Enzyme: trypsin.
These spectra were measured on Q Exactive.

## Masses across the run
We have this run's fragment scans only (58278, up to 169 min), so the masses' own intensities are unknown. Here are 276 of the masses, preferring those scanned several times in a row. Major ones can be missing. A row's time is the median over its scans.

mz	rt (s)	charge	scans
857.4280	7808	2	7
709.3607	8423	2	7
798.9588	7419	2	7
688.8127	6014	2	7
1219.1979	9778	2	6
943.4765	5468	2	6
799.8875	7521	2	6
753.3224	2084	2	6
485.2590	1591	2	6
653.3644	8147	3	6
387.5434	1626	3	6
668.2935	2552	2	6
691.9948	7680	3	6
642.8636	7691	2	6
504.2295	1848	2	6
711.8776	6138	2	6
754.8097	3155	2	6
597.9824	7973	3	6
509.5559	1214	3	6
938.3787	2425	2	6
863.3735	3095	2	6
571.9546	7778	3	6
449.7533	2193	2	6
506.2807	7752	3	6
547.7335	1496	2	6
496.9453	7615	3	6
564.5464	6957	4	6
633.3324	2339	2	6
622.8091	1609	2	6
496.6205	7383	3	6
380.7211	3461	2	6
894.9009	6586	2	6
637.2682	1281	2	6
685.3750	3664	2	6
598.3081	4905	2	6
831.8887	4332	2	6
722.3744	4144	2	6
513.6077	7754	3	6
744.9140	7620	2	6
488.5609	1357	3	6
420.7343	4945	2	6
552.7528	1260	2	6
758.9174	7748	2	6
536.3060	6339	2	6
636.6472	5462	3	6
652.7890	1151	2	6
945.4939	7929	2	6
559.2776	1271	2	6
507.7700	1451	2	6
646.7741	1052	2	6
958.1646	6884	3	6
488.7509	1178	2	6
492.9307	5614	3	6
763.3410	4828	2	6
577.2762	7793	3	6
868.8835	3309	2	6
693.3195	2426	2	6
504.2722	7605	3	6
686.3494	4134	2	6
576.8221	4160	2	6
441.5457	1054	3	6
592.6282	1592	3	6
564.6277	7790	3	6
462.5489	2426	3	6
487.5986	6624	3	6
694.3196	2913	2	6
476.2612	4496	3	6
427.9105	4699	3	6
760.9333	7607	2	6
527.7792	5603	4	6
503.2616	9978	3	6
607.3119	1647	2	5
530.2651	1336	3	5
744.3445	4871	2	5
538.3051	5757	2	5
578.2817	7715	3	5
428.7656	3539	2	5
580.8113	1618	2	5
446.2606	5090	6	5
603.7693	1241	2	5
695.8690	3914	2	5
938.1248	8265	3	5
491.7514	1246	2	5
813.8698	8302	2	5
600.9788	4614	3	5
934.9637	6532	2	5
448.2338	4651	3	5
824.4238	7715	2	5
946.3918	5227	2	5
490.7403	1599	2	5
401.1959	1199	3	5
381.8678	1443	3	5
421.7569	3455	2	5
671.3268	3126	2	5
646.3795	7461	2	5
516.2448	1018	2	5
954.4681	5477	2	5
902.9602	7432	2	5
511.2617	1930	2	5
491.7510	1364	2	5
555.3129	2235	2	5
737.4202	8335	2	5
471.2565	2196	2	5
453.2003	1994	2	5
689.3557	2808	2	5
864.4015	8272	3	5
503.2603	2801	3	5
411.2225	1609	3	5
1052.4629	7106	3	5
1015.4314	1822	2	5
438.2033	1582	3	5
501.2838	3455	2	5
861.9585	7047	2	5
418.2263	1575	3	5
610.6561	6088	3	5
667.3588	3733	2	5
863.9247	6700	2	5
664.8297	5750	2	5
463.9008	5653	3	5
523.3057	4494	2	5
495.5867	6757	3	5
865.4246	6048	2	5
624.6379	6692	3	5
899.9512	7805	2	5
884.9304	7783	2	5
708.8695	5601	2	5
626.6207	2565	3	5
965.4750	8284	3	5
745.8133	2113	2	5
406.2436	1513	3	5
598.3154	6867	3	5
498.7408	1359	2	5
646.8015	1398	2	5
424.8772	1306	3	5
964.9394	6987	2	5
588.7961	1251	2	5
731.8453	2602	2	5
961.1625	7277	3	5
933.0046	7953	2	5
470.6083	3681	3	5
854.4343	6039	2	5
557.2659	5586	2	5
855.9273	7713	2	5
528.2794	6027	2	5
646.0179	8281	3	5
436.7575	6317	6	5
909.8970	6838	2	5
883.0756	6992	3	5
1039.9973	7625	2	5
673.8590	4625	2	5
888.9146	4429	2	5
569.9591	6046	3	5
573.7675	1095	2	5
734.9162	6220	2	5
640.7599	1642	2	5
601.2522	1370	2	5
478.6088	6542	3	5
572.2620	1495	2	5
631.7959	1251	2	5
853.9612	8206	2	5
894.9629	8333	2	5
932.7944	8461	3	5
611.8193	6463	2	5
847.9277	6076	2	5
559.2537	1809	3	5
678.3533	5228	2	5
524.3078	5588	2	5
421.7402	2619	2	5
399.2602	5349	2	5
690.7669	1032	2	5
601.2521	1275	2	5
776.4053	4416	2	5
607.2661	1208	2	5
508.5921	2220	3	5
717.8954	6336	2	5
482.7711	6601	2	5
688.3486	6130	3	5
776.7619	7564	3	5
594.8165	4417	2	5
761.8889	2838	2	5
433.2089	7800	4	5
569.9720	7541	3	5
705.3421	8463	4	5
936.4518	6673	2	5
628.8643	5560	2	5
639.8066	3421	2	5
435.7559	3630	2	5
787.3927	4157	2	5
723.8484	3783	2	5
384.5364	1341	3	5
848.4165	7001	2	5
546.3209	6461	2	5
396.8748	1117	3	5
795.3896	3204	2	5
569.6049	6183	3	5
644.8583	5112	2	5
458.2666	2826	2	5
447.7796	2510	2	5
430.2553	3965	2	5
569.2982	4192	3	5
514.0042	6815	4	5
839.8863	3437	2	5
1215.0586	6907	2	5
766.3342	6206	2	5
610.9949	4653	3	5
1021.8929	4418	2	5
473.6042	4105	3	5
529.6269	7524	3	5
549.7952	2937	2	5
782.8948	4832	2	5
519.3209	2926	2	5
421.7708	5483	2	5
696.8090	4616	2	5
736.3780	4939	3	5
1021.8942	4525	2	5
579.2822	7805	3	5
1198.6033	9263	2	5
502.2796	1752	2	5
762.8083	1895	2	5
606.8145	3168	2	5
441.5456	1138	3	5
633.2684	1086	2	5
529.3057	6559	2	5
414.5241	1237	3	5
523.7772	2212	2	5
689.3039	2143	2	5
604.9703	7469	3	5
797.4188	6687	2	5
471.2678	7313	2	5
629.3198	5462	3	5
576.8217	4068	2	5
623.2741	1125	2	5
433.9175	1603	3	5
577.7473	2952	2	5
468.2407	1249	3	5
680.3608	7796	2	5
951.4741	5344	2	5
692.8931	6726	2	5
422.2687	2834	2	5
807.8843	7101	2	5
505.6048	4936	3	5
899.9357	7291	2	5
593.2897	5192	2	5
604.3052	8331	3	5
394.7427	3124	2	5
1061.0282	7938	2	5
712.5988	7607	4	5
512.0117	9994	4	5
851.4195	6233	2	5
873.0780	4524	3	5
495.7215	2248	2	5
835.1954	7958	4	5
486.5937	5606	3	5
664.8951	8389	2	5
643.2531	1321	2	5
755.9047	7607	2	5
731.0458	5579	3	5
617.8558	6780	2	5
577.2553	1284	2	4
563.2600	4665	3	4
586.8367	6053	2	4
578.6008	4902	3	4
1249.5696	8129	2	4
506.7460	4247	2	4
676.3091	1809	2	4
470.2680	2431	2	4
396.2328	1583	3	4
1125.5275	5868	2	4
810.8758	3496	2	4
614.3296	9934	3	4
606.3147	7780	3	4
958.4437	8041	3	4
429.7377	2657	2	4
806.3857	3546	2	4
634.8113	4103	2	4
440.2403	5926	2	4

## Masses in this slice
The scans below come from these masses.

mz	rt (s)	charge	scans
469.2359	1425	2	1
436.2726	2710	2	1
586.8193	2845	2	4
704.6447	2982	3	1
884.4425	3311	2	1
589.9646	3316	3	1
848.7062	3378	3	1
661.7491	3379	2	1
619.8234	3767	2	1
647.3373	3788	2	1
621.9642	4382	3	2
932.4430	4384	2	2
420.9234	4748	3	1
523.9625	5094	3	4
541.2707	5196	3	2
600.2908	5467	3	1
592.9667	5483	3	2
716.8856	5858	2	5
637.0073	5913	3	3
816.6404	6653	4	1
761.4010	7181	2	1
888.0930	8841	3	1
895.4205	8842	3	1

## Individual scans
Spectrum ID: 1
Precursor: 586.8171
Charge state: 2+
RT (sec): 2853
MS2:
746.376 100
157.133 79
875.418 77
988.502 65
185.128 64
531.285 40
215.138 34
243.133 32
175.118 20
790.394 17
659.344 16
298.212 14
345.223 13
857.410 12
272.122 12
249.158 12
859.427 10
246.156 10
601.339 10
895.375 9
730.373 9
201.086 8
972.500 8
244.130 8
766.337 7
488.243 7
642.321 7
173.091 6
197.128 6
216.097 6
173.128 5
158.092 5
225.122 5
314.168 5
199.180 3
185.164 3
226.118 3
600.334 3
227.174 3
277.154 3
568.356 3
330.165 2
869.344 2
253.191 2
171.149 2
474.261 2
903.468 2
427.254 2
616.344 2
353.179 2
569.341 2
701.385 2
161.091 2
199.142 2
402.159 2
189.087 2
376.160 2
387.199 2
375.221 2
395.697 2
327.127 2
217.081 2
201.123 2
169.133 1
Suggested sequence: AILESQGEVAR
Confidence: almost certain
Annotation:
y1	175.12
y2	246.16
y3	345.22
y4	474.26
y5	531.29
y6	659.34
y7	746.38
y8	875.42
y9	988.50
b2	185.13
b3	298.21
b4	427.25
y1-NH3	158.09
y6-NH3	642.32
y8-H2O	857.41
a2	157.13
int. ES-CO	189.09
int. IL-CO	199.18
int. LE-CO	215.14
int. SQ	216.10
int. ES	217.08
int. LE-H2O	225.12
int. IL	227.17
int. LE	243.13
int. LES	330.17
int. ESQG	402.16

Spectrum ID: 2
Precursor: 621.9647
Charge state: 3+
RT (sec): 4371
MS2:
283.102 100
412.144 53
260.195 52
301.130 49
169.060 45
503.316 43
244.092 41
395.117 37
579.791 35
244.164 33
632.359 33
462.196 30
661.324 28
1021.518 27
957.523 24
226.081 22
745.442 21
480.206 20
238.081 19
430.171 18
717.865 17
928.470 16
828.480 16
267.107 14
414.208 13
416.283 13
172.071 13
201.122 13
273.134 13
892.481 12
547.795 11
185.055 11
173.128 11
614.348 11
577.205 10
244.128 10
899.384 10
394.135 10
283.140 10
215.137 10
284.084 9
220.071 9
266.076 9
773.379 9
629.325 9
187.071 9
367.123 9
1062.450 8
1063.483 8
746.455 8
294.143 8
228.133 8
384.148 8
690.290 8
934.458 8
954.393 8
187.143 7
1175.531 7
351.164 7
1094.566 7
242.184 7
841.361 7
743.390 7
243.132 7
Suggested sequence: unidentified

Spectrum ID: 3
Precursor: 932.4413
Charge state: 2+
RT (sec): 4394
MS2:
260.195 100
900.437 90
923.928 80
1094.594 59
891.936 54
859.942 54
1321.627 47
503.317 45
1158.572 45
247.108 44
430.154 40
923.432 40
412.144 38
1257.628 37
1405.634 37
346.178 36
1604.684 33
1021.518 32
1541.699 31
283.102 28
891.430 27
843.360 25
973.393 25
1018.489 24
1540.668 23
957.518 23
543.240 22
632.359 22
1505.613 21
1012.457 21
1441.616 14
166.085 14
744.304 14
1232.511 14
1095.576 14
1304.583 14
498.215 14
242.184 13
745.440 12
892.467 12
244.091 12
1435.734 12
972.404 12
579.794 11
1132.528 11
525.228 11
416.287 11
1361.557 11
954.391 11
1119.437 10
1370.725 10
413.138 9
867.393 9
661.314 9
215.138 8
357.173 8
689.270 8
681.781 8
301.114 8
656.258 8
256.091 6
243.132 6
Suggested sequence: no peptide assigned

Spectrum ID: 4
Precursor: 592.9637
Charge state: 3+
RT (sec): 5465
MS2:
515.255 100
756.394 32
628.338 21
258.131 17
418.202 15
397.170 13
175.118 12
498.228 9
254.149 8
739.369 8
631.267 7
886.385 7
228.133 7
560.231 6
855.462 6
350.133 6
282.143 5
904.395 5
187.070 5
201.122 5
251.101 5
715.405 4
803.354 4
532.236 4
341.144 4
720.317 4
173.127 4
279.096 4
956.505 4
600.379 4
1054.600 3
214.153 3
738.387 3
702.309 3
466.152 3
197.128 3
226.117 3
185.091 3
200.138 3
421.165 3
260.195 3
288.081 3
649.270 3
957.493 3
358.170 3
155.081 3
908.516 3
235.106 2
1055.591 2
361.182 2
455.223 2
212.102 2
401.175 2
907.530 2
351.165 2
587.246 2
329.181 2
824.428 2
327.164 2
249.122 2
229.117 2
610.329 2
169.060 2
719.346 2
Suggested sequence: EGIDYAATTVQLPGGER
Confidence: about even
Alternatives: EGLDYAATTVQLPGGER [about even]
The sequence fits with Ile and with Leu.
Annotation for the first candidate:
y1	175.12
y3	361.18
y4	418.20
y5	515.26
y5^2+	258.13
y6	628.34
y7	756.39
y8	855.46
y9	956.51
y14^2+	739.37
b2	187.07
b7	720.32
y4-NH3	401.18
y5-NH3	498.23
y5-H2O^2+	249.12
y6-H2O	610.33
y7-H2O	738.39
b2-H2O	169.06
b3-H2O	282.14
b4-H2O	397.17
b5-H2O	560.23
b6-H2O	631.27
b7-H2O	702.31
b8-H2O	803.35
b9-H2O	904.40
int. PG	155.08
int. TV-CO	173.13
int. VQ-CO	200.14
int. TV	201.12
int. PGG	212.10
int. VQ	228.13
int. ID	229.12
int. YA	235.11
int. DY-CO	251.10
int. DY	279.10
int. TVQ	329.18
int. PGGE	341.14
int. DYA	350.13

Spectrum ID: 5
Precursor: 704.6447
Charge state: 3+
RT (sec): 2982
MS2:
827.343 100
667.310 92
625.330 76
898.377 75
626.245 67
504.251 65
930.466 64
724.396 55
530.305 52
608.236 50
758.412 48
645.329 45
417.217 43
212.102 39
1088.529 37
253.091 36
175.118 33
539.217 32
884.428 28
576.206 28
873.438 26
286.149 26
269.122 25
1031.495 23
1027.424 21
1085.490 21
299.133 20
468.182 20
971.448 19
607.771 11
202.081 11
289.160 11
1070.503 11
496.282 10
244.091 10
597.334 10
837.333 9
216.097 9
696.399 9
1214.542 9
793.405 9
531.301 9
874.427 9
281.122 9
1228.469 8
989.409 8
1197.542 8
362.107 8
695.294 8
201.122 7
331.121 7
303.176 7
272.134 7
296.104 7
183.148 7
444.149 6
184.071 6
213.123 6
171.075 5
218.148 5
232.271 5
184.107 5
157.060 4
Suggested sequence: ERPIEVC[+57.0215]SNEAC[+57.0215]YSQNR
Confidence: almost certain
Annotation:
y1	175.12
y2	289.16
y3	417.22
y4	504.25
y5	667.31
y6	827.34
y7	898.38
y8	1027.42
b2	286.15
b4	496.28
b5	625.33
b6	724.40
b7	884.43
b8	971.45
b9	1085.49
b10	1214.54
b10^2+	607.77
y2-NH3	272.13
b2-NH3	269.12
a5	597.33
a6	696.40
int. SN-H2O	184.07
int. SN	202.08
int. SQ	216.10
int. NE	244.09
int. SNE	331.12
int. C[+57.0215]SN	362.11
Probably co-isolated: HDSQASPNSTGTGDLDLNQR/3 at m/z 704.99, with b2 253.09, y2 303.18, b4 468.18, y4 530.31, b5 539.22, b6 626.25, y5 645.33, y6 758.41, y7 873.44, y10 1088.53

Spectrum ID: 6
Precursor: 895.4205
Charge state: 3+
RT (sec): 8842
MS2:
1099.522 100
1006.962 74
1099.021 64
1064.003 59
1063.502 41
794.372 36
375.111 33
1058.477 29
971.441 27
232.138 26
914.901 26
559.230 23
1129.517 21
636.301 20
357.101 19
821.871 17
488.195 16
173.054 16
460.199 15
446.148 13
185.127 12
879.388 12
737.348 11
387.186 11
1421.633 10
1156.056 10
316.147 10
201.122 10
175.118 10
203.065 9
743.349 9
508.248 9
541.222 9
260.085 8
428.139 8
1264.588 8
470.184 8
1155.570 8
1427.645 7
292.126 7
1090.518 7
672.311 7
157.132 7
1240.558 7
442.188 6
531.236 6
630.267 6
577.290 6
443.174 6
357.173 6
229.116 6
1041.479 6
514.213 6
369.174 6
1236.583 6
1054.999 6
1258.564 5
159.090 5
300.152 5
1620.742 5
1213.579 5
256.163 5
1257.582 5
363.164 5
Suggested sequence: GDSDIAIALADTVYQAYTGTGAFEGR plus a sodium ion in place of a proton (+21.982 Da), site not determined
Confidence: highly likely
Annotation:
y1	175.12
y2	232.14
y4	508.25
y6	636.30
y7	737.35
y7^2+	369.17
y8	794.37
y10	1058.48
y11	1129.52
y12	1257.58
y15	1620.74
y16^2+	879.39
y17^2+	914.90
y18^2+	971.44
y19^2+	1006.96
y20^2+	1063.50
y21^2+	1099.02
y22^2+	1155.57
b2	173.05
b3	260.09
b4	375.11
b5	488.20
b6	559.23
b7	672.31
b8	743.35
b13	1264.59
b14	1427.65
y12-NH3	1240.56
y20-NH3^2+	1055.00
y21-NH3^2+	1090.52
b4-H2O	357.10
b5-H2O	470.18
b6-H2O	541.22
a5	460.20
a6	531.24
int. IA-CO	157.13
int. IA	185.13
int. TV	201.12
int. DS	203.07
int. DI	229.12
int. AIA	256.16
int. YQ	292.13
int. DIA	300.15
int. SDI	316.15
int. YQA	363.16
int. SDIA	387.19
y20^2+ iso1	1064.00
y21^2+ iso1	1099.52

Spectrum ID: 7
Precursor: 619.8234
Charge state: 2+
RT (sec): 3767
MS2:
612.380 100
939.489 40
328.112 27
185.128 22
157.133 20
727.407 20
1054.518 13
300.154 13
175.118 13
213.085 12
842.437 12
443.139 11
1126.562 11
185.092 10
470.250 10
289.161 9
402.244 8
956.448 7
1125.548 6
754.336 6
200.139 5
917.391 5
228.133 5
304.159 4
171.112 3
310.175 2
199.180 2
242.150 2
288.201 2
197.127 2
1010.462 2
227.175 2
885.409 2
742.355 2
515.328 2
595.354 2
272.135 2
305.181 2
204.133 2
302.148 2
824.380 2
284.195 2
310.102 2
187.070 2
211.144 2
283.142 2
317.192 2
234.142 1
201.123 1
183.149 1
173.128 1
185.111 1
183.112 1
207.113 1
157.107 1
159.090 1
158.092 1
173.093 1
Suggested sequence: IADPDDPIINR
Confidence: almost certain
Annotation:
y1	175.12
y2	289.16
y3	402.24
y4	515.33
y5	612.38
y6	727.41
y7	842.44
y8	939.49
y8^2+	470.25
y9	1054.52
y10	1125.55
b2	185.13
b3	300.15
y1-H2O	157.11
y1-NH3	158.09
y2-NH3	272.14
y5-NH3	595.35
a2	157.13
int. PI-CO	183.15
int. DP-CO	185.09
int. AD	187.07
int. II-CO	199.18
int. IN-CO	200.14
int. PI	211.14
int. DP	213.09
int. II	227.18
int. IN	228.13
int. DPD	328.11
int. DPDD	443.14

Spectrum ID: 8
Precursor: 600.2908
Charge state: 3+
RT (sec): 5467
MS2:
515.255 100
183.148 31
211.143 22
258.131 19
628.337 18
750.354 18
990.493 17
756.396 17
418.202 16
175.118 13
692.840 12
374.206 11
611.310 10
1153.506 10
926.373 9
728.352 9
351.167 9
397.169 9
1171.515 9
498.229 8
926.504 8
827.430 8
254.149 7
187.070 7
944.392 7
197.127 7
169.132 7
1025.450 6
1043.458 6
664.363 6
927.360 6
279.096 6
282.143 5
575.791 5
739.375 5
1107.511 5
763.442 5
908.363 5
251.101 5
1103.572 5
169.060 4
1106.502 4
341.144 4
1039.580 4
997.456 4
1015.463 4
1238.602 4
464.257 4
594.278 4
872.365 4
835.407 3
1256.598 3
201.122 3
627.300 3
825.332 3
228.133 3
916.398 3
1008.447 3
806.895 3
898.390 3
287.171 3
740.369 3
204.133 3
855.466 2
Suggested sequence: unidentified

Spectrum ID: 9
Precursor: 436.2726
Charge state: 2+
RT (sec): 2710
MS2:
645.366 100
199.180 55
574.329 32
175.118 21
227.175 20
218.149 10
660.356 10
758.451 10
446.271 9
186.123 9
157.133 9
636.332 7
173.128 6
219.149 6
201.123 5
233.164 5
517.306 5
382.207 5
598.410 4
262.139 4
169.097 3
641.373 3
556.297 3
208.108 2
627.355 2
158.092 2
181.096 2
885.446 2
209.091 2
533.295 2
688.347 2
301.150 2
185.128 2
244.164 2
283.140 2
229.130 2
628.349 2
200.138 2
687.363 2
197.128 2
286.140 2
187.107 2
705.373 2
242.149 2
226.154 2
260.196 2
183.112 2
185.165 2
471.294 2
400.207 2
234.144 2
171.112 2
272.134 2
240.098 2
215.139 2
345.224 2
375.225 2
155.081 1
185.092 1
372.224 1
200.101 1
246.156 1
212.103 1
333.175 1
Suggested sequence: ILAGASIAR
Confidence: almost certain
Annotation:
y1	175.12
y2	246.16
y4	446.27
y5	517.31
y6	574.33
y7	645.37
y8	758.45
b2	227.18
y1-NH3	158.09
y2-NH3	229.13
y7-H2O	627.36
a2	199.18
int. LA-CO	157.13
int. SI-CO	173.13
int. SI-H2O	183.11
int. LA	185.13
int. AGA	200.10
int. SI	201.12
int. LAG	242.15

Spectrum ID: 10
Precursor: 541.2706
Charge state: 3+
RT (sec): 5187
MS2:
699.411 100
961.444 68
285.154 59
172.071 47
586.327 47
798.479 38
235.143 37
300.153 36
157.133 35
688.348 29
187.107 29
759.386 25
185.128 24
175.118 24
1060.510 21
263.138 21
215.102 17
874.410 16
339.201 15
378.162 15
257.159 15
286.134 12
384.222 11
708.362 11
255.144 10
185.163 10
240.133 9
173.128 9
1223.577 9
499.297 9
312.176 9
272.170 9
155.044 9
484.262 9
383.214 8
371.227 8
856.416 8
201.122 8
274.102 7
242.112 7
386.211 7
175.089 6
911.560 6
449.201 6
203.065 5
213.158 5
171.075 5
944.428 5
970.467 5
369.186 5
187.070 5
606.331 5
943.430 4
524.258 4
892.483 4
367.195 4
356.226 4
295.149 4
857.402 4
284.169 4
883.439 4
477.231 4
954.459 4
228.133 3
Suggested sequence: LADVYVSDAFGTAHR
Confidence: almost certain
Annotation:
y1	175.12
y2	312.18
y3	383.21
y4	484.26
y6	688.35
y7	759.39
y8	874.41
y9	961.44
y10	1060.51
y11	1223.58
b2	185.13
b3	300.15
y2-NH3	295.15
y5-NH3	524.26
y9-H2O	943.43
a2	157.13
int. SDA	274.10
int. DVY	378.16
int. ADVY	449.20
int. DVYV	477.23
y9-H2O iso1	944.43

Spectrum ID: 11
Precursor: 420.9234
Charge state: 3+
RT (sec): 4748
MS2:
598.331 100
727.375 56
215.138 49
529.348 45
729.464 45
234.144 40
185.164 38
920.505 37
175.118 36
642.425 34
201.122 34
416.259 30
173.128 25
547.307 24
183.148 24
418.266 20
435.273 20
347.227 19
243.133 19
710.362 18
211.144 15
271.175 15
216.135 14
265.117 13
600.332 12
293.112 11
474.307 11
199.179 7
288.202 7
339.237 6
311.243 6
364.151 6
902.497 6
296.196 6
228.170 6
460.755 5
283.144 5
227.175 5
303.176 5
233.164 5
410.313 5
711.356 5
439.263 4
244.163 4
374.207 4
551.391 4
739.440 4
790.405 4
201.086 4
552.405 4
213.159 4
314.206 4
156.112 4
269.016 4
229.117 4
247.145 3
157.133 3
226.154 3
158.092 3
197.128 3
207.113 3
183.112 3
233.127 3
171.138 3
Suggested sequence: LVKPLYEALSK
Confidence: almost certain
Annotation:
y2	234.14
y3	347.23
y4	418.27
y5	547.31
y6	710.36
y8	920.51
y8^2+	460.76
b2	213.16
b5	551.39
y2-H2O	216.14
y4-NH3^2+	201.12
y8-H2O	902.50
b4-NH3^2+	211.14
a2	185.16
int. KPL	339.24
int. YEA	364.15
int. PLY	374.21

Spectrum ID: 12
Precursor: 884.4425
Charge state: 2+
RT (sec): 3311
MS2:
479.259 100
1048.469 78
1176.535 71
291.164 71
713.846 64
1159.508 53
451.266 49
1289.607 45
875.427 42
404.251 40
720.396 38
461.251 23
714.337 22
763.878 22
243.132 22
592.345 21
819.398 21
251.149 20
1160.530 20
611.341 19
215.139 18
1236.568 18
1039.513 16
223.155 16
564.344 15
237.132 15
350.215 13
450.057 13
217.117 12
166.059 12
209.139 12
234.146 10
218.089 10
Suggested sequence: EIVHVQAGQCGNQIGSK
Confidence: highly likely
Annotation:
y2	234.15
y3	291.16
y4	404.25
y13	1289.61
y14^2+	713.85
b2	243.13
b4	479.26
b12	1236.57
y2-NH3	217.12
b4-H2O	461.25
b10-NH3	1048.47
a2	215.14
a4	451.27
parent-H2O^2+	875.43
int. VH-CO	209.14
int. VH	237.13
int. IVH	350.22

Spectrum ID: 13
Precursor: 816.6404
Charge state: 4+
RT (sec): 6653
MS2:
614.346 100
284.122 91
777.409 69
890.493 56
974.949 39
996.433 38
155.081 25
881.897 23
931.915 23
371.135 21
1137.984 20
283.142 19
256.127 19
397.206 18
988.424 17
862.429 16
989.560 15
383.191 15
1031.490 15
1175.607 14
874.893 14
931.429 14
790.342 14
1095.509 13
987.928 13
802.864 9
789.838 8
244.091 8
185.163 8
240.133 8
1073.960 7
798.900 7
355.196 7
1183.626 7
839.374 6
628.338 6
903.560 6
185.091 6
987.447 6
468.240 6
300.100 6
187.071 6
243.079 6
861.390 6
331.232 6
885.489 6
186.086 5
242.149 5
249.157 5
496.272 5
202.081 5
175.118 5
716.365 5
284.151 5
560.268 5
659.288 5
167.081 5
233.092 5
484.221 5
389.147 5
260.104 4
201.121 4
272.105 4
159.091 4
Suggested sequence: AGSSNSADFKDHVFDVANEPGEVIYPGELAK
Confidence: highly likely
Annotation:
y3	331.23
y6	614.35
y7	777.41
y8	890.49
y9	989.56
b15^2+	789.84
b16^2+	839.37
b17^2+	874.89
b18^2+	931.92
b19^2+	996.43
b22^2+	1137.98
y2-NH3	201.12
b19-NH3^2+	987.93
int. PG	155.08
int. AN	186.09
int. AD	187.07
int. SN	202.08
int. NE	244.09
int. EPG	284.12
int. PGEV	383.19
int. PGEL	397.21
int. PGELA	468.24
int. PGEVI	496.27
b15^2+ iso1	790.34
b19-NH3^2+ iso1	988.42

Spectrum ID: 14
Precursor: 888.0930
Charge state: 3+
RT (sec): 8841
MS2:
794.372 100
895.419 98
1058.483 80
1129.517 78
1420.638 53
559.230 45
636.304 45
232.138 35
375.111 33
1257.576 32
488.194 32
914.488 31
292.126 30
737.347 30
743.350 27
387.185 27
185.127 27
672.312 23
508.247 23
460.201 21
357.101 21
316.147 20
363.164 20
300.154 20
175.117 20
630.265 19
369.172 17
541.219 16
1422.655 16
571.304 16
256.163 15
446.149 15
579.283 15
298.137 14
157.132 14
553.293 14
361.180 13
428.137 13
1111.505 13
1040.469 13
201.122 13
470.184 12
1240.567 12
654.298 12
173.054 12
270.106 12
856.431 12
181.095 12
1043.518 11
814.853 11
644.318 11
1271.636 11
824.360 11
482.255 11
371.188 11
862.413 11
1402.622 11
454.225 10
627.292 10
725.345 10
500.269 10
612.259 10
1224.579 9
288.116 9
Against scan 6, this peptide measures about 21.98 Da lighter. The peaks in common include that scan's y2, y4, y6, y7, y8, y10, y11 and y12.
Suggested sequence: GDSDIAIALADTVYQAYTGTGAFEGR
Confidence: almost certain
Annotation:
y1	175.12
y2	232.14
y3	361.18
y3^2+	181.10
y4	508.25
y5	579.28
y6	636.30
y7	737.35
y8	794.37
y9	895.42
y10	1058.48
y11	1129.52
y12	1257.58
y13	1420.64
b2	173.05
b4	375.11
b5	488.19
b6	559.23
b7	672.31
b8	743.35
b9	856.43
y10-H2O	1040.47
y11-H2O	1111.51
y13-H2O	1402.62
b4-H2O	357.10
b5-H2O	470.18
b6-H2O	541.22
b7-H2O	654.30
b8-H2O	725.35
a5	460.20
a7	644.32
int. IA-CO	157.13
int. IA	185.13
int. TV	201.12
int. AIA	256.16
int. ADT-H2O	270.11
int. ADT	288.12
int. YQ	292.13
int. SDI-H2O	298.14
int. DIA	300.15
int. SDI	316.15
int. YQA	363.16
int. ALAD	371.19
int. SDIA	387.19

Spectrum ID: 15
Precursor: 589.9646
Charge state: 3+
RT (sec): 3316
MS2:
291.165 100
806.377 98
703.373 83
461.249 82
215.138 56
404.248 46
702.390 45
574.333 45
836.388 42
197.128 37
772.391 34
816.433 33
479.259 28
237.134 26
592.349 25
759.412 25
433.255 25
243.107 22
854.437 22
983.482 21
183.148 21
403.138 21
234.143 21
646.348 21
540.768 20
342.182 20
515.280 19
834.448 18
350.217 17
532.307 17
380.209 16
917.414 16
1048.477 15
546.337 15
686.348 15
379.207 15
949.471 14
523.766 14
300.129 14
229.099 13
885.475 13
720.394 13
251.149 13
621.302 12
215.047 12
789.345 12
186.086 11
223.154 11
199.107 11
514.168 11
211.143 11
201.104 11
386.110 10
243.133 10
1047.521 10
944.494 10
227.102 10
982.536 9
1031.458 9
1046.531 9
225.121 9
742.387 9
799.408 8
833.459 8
Same neutral mass as scan 12, in a different charge state and at about the same time. Shared peaks include scan 12's b2, b4, y2, y3 and y4.
Suggested sequence: EIVHVQAGQCGNQIGSK
Confidence: almost certain
Annotation:
y2	234.14
y3	291.17
y4	404.25
y5	532.31
y6	646.35
y7	703.37
y8	806.38
b2	243.13
b4	479.26
b8	834.45
y5-NH3	515.28
y7-NH3	686.35
y8-NH3	789.35
y9-NH3	917.41
b2-H2O	225.12
b4-H2O	461.25
b7-H2O	759.41
b7-H2O^2+	380.21
b8-H2O	816.43
b9-H2O	944.49
b10-NH3	1048.48
a2	215.14
int. GQ	186.09
int. VH	237.13
int. NQ	243.11
int. GNQ	300.13
int. IVH	350.22
int. QCGN	403.14

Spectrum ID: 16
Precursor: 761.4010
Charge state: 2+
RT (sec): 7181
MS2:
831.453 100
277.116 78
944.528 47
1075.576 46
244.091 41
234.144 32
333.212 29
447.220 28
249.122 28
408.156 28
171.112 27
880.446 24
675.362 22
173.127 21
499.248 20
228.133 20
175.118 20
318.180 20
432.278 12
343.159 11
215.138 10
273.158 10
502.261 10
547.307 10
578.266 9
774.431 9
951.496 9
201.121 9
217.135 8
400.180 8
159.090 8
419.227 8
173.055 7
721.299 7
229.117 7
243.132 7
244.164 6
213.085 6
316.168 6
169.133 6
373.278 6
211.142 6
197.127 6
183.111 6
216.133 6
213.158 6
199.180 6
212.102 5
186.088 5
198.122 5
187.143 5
Suggested sequence: AVFEMLGVQDVVSK
Confidence: almost certain
Annotation:
y2	234.14
y3	333.21
y4	432.28
y5	547.31
y6	675.36
y7	774.43
y8	831.45
y9	944.53
y10	1075.58
b2	171.11
b3	318.18
b4	447.22
b5	578.27
y2-H2O	216.13
a4	419.23
int. VQ	228.13
int. QD	244.09
int. FE-CO	249.12
int. FE	277.12
int. VQD	343.16
int. GVQD	400.18
int. FEM	408.16

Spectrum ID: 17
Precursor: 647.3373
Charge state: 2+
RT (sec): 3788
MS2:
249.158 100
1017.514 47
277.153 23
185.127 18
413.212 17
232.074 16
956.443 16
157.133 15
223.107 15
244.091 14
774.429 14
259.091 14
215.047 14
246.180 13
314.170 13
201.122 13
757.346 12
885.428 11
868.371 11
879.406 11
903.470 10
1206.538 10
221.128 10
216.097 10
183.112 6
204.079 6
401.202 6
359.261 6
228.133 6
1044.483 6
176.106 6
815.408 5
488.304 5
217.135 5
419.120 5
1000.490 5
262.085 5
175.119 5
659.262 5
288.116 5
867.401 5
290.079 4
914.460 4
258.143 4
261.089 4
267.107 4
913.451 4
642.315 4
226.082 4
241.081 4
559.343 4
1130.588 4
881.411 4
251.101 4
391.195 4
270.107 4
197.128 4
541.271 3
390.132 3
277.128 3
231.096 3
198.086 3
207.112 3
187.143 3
Suggested sequence: YLNEQSAELVK
Confidence: almost certain
Annotation:
y2	246.18
y3	359.26
y4	488.30
y5	559.34
y7	774.43
y8	903.47
y9	1017.51
y10	1130.59
b2	277.15
b3	391.20
y9-NH3	1000.49
a2	249.16
int. SAE-H2O	270.11
int. SAE	288.12
int. AEL	314.17
int. SAEL	401.20

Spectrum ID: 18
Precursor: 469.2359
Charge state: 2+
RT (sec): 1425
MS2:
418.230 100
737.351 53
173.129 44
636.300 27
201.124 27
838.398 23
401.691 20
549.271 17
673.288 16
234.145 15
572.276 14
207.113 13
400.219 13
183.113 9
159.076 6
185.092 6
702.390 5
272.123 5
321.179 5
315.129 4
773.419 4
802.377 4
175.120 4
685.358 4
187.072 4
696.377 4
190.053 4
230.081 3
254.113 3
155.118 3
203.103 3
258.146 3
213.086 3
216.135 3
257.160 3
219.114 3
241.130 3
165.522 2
Suggested sequence: VTTSMPSSK
Confidence: almost certain
Annotation:
y2	234.15
y3	321.18
y4	418.23
y5	549.27
y6	636.30
y7	737.35
y8	838.40
b2	201.12
y2-H2O	216.14
y4-H2O	400.22
b2-H2O	183.11
a2	173.13
int. PS	185.09
int. TT	203.10
int. PSS-H2O	254.11
int. PSS	272.12

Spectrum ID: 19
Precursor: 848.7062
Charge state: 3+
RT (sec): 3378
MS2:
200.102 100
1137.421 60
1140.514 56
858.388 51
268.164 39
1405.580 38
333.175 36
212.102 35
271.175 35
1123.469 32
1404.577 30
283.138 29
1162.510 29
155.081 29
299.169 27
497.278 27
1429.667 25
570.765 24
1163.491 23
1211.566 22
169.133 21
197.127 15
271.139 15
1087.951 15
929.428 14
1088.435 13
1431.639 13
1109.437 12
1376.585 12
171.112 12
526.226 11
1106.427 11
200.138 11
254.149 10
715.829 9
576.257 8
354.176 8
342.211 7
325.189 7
Suggested sequence: GAAVADDEEEGAPVAPNAPNAAGDAKD with a sodium ion in place of a proton (+21.982 Da); the site is not settled
Confidence: about even
Annotation:
y3	333.18
y6	576.26
y9	858.39
y10	929.43
y12	1140.51
y12^2+	570.77
y13	1211.57
y22^2+	1087.95
y23^2+	1123.47
b3	200.10
b4	299.17
b12	1137.42
b15	1404.58
a4	271.18
a15	1376.59
int. PV-CO	169.13
int. AV	171.11
int. PV	197.13
int. AK	200.14
int. PN	212.10
int. APV	268.16
int. APN	283.14
int. APNA	354.18
int. PNAAGD	526.23
b15 iso1	1405.58

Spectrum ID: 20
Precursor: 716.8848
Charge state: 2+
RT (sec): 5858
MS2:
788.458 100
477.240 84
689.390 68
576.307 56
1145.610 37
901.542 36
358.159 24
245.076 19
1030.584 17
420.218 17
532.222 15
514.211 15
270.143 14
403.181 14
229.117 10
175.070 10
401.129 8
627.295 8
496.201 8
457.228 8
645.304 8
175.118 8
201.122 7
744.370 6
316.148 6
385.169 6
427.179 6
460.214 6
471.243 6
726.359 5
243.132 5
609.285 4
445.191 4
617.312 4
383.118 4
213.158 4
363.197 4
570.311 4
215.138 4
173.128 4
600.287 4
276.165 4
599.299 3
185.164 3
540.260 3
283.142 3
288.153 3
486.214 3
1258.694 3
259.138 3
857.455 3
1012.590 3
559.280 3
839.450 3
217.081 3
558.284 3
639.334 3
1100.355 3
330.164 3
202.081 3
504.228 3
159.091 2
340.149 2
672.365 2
Suggested sequence: SCVNQIVLVGGSTR
Confidence: more likely than not
Alternatives: SCVNQVILVGGSTR [less likely]
Two adjacent residues could be the other way round.
Annotation for the first candidate:
y1	175.12
y2	276.17
y3	363.20
y4	420.22
y5	477.24
y6	576.31
y7	689.39
y8	788.46
y9	901.54
b6	645.30
b7	744.37
b8	857.46
y2-NH3	259.14
y5-NH3	460.21
y6-NH3	559.28
y7-NH3	672.37
b6-H2O	627.30
b7-H2O	726.36
int. IV-CO	185.16
int. GGS	202.08
int. IV	213.16

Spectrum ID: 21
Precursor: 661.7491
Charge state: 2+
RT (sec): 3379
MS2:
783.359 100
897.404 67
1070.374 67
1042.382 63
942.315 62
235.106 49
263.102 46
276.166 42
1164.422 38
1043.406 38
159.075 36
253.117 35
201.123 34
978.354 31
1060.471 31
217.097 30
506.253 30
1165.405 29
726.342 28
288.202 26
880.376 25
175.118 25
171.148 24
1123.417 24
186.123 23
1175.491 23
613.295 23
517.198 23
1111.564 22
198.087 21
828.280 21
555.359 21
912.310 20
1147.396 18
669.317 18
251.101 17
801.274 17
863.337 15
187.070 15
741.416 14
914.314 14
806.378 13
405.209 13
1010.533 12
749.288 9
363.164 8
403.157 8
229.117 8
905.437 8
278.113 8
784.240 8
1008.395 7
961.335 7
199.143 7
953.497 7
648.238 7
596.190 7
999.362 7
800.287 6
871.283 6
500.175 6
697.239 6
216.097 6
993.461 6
Suggested sequence: ASGEDNTMNQFS with a sodium ion in place of a proton (+21.982 Da) (unlocalised)
Confidence: highly likely
Annotation:
y2	253.12
y8	978.35
y10	1164.42
b2	159.08
b3	216.10
b6	596.19
b7	697.24
b8	828.28
b9	942.32
b10	1070.37
y2-H2O	235.11
y3-H2O	363.16
y8-NH3	961.34
y10-NH3	1147.40
b3-H2O	198.09
a8	800.29
a10	1042.38

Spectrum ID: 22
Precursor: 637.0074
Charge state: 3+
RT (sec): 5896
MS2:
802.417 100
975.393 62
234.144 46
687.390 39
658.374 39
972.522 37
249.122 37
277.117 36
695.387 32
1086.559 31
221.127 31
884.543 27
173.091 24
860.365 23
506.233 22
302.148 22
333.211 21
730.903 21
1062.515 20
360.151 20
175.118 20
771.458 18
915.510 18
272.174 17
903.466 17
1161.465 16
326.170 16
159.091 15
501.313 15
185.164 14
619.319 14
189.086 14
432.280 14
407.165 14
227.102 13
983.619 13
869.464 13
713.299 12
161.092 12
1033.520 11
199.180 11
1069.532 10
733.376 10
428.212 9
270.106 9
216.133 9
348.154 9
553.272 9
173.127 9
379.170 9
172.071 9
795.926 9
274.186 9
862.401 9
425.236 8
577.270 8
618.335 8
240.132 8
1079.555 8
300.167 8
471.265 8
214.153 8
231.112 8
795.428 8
Suggested sequence: ATFEAPGDHVILPEVVSK
Confidence: almost certain
Annotation:
y2	234.14
y3	333.21
y4	432.28
y6	658.37
y7	771.46
y8	884.54
y13^2+	695.39
y14^2+	730.90
y15^2+	795.43
b2	173.09
y2-H2O	216.13
b3-H2O	302.15
int. PGD	270.11
int. PEV	326.17
int. FEA	348.15
int. PGDH	407.17
int. PEVV	425.24
int. PGDHV	506.23
int. PGDHVI	619.32
y15^2+ iso1	795.93

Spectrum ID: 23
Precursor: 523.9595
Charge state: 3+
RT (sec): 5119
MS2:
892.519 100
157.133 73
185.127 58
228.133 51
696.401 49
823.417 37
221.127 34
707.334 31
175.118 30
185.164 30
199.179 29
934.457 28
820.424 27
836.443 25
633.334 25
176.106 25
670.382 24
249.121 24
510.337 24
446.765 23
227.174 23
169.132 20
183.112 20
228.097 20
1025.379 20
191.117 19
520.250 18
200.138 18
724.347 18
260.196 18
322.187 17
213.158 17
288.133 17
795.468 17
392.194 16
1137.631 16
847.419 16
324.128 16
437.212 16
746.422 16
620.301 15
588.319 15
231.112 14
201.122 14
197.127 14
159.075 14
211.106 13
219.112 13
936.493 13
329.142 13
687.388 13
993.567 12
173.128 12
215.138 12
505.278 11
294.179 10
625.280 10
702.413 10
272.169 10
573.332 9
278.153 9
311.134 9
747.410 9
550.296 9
Suggested sequence: IAFTGSTPVGEHILK
Confidence: almost certain
Annotation:
y2	260.20
y4	510.34
y6	696.40
y7	795.47
y8	892.52
y8^2+	446.77
y9	993.57
y11	1137.63
b2	185.13
a2	157.13
int. GEH	324.13
int. GEHI	437.21
int. PVGEH	520.25
int. PVGEHI	633.33

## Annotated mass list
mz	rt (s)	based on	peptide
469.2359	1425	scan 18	VTTSMPSSK
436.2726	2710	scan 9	ILAGASIAR
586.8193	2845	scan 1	AILESQGEVAR
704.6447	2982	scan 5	ERPIEVC[+57.0215]SNEAC[+57.0215]YSQNR
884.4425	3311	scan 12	EIVHVQAGQCGNQIGSK
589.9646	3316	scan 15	EIVHVQAGQCGNQIGSK
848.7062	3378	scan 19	GAAVADDEEEGAPVAPNAPNAAGDAKD, carrying a sodium ion in place of a proton (+21.982 Da) at an undetermined site (only a guess)
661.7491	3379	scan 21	ASGEDNTMNQFS plus a sodium ion in place of a proton (+21.982 Da), site not determined
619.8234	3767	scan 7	IADPDDPIINR
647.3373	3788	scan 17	YLNEQSAELVK
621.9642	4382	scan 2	unknown
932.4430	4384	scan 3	unknown
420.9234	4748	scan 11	LVKPLYEALSK
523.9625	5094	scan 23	IAFTGSTPVGEHILK
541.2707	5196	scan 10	LADVYVSDAFGTAHR
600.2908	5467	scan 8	unknown
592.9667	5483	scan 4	EGIDYAATTVQLPGGER (I or L uncertain)
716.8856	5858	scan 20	SCVNQIVLVGGSTR (uncertain)
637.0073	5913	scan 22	ATFEAPGDHVILPEVVSK
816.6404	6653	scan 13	AGSSNSADFKDHVFDVANEPGEVIYPGELAK
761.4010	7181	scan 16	AVFEMLGVQDVVSK
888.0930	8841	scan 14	GDSDIAIALADTVYQAYTGTGAFEGR
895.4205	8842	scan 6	GDSDIAIALADTVYQAYTGTGAFEGR with a sodium ion in place of a proton (+21.982 Da) (unlocalised)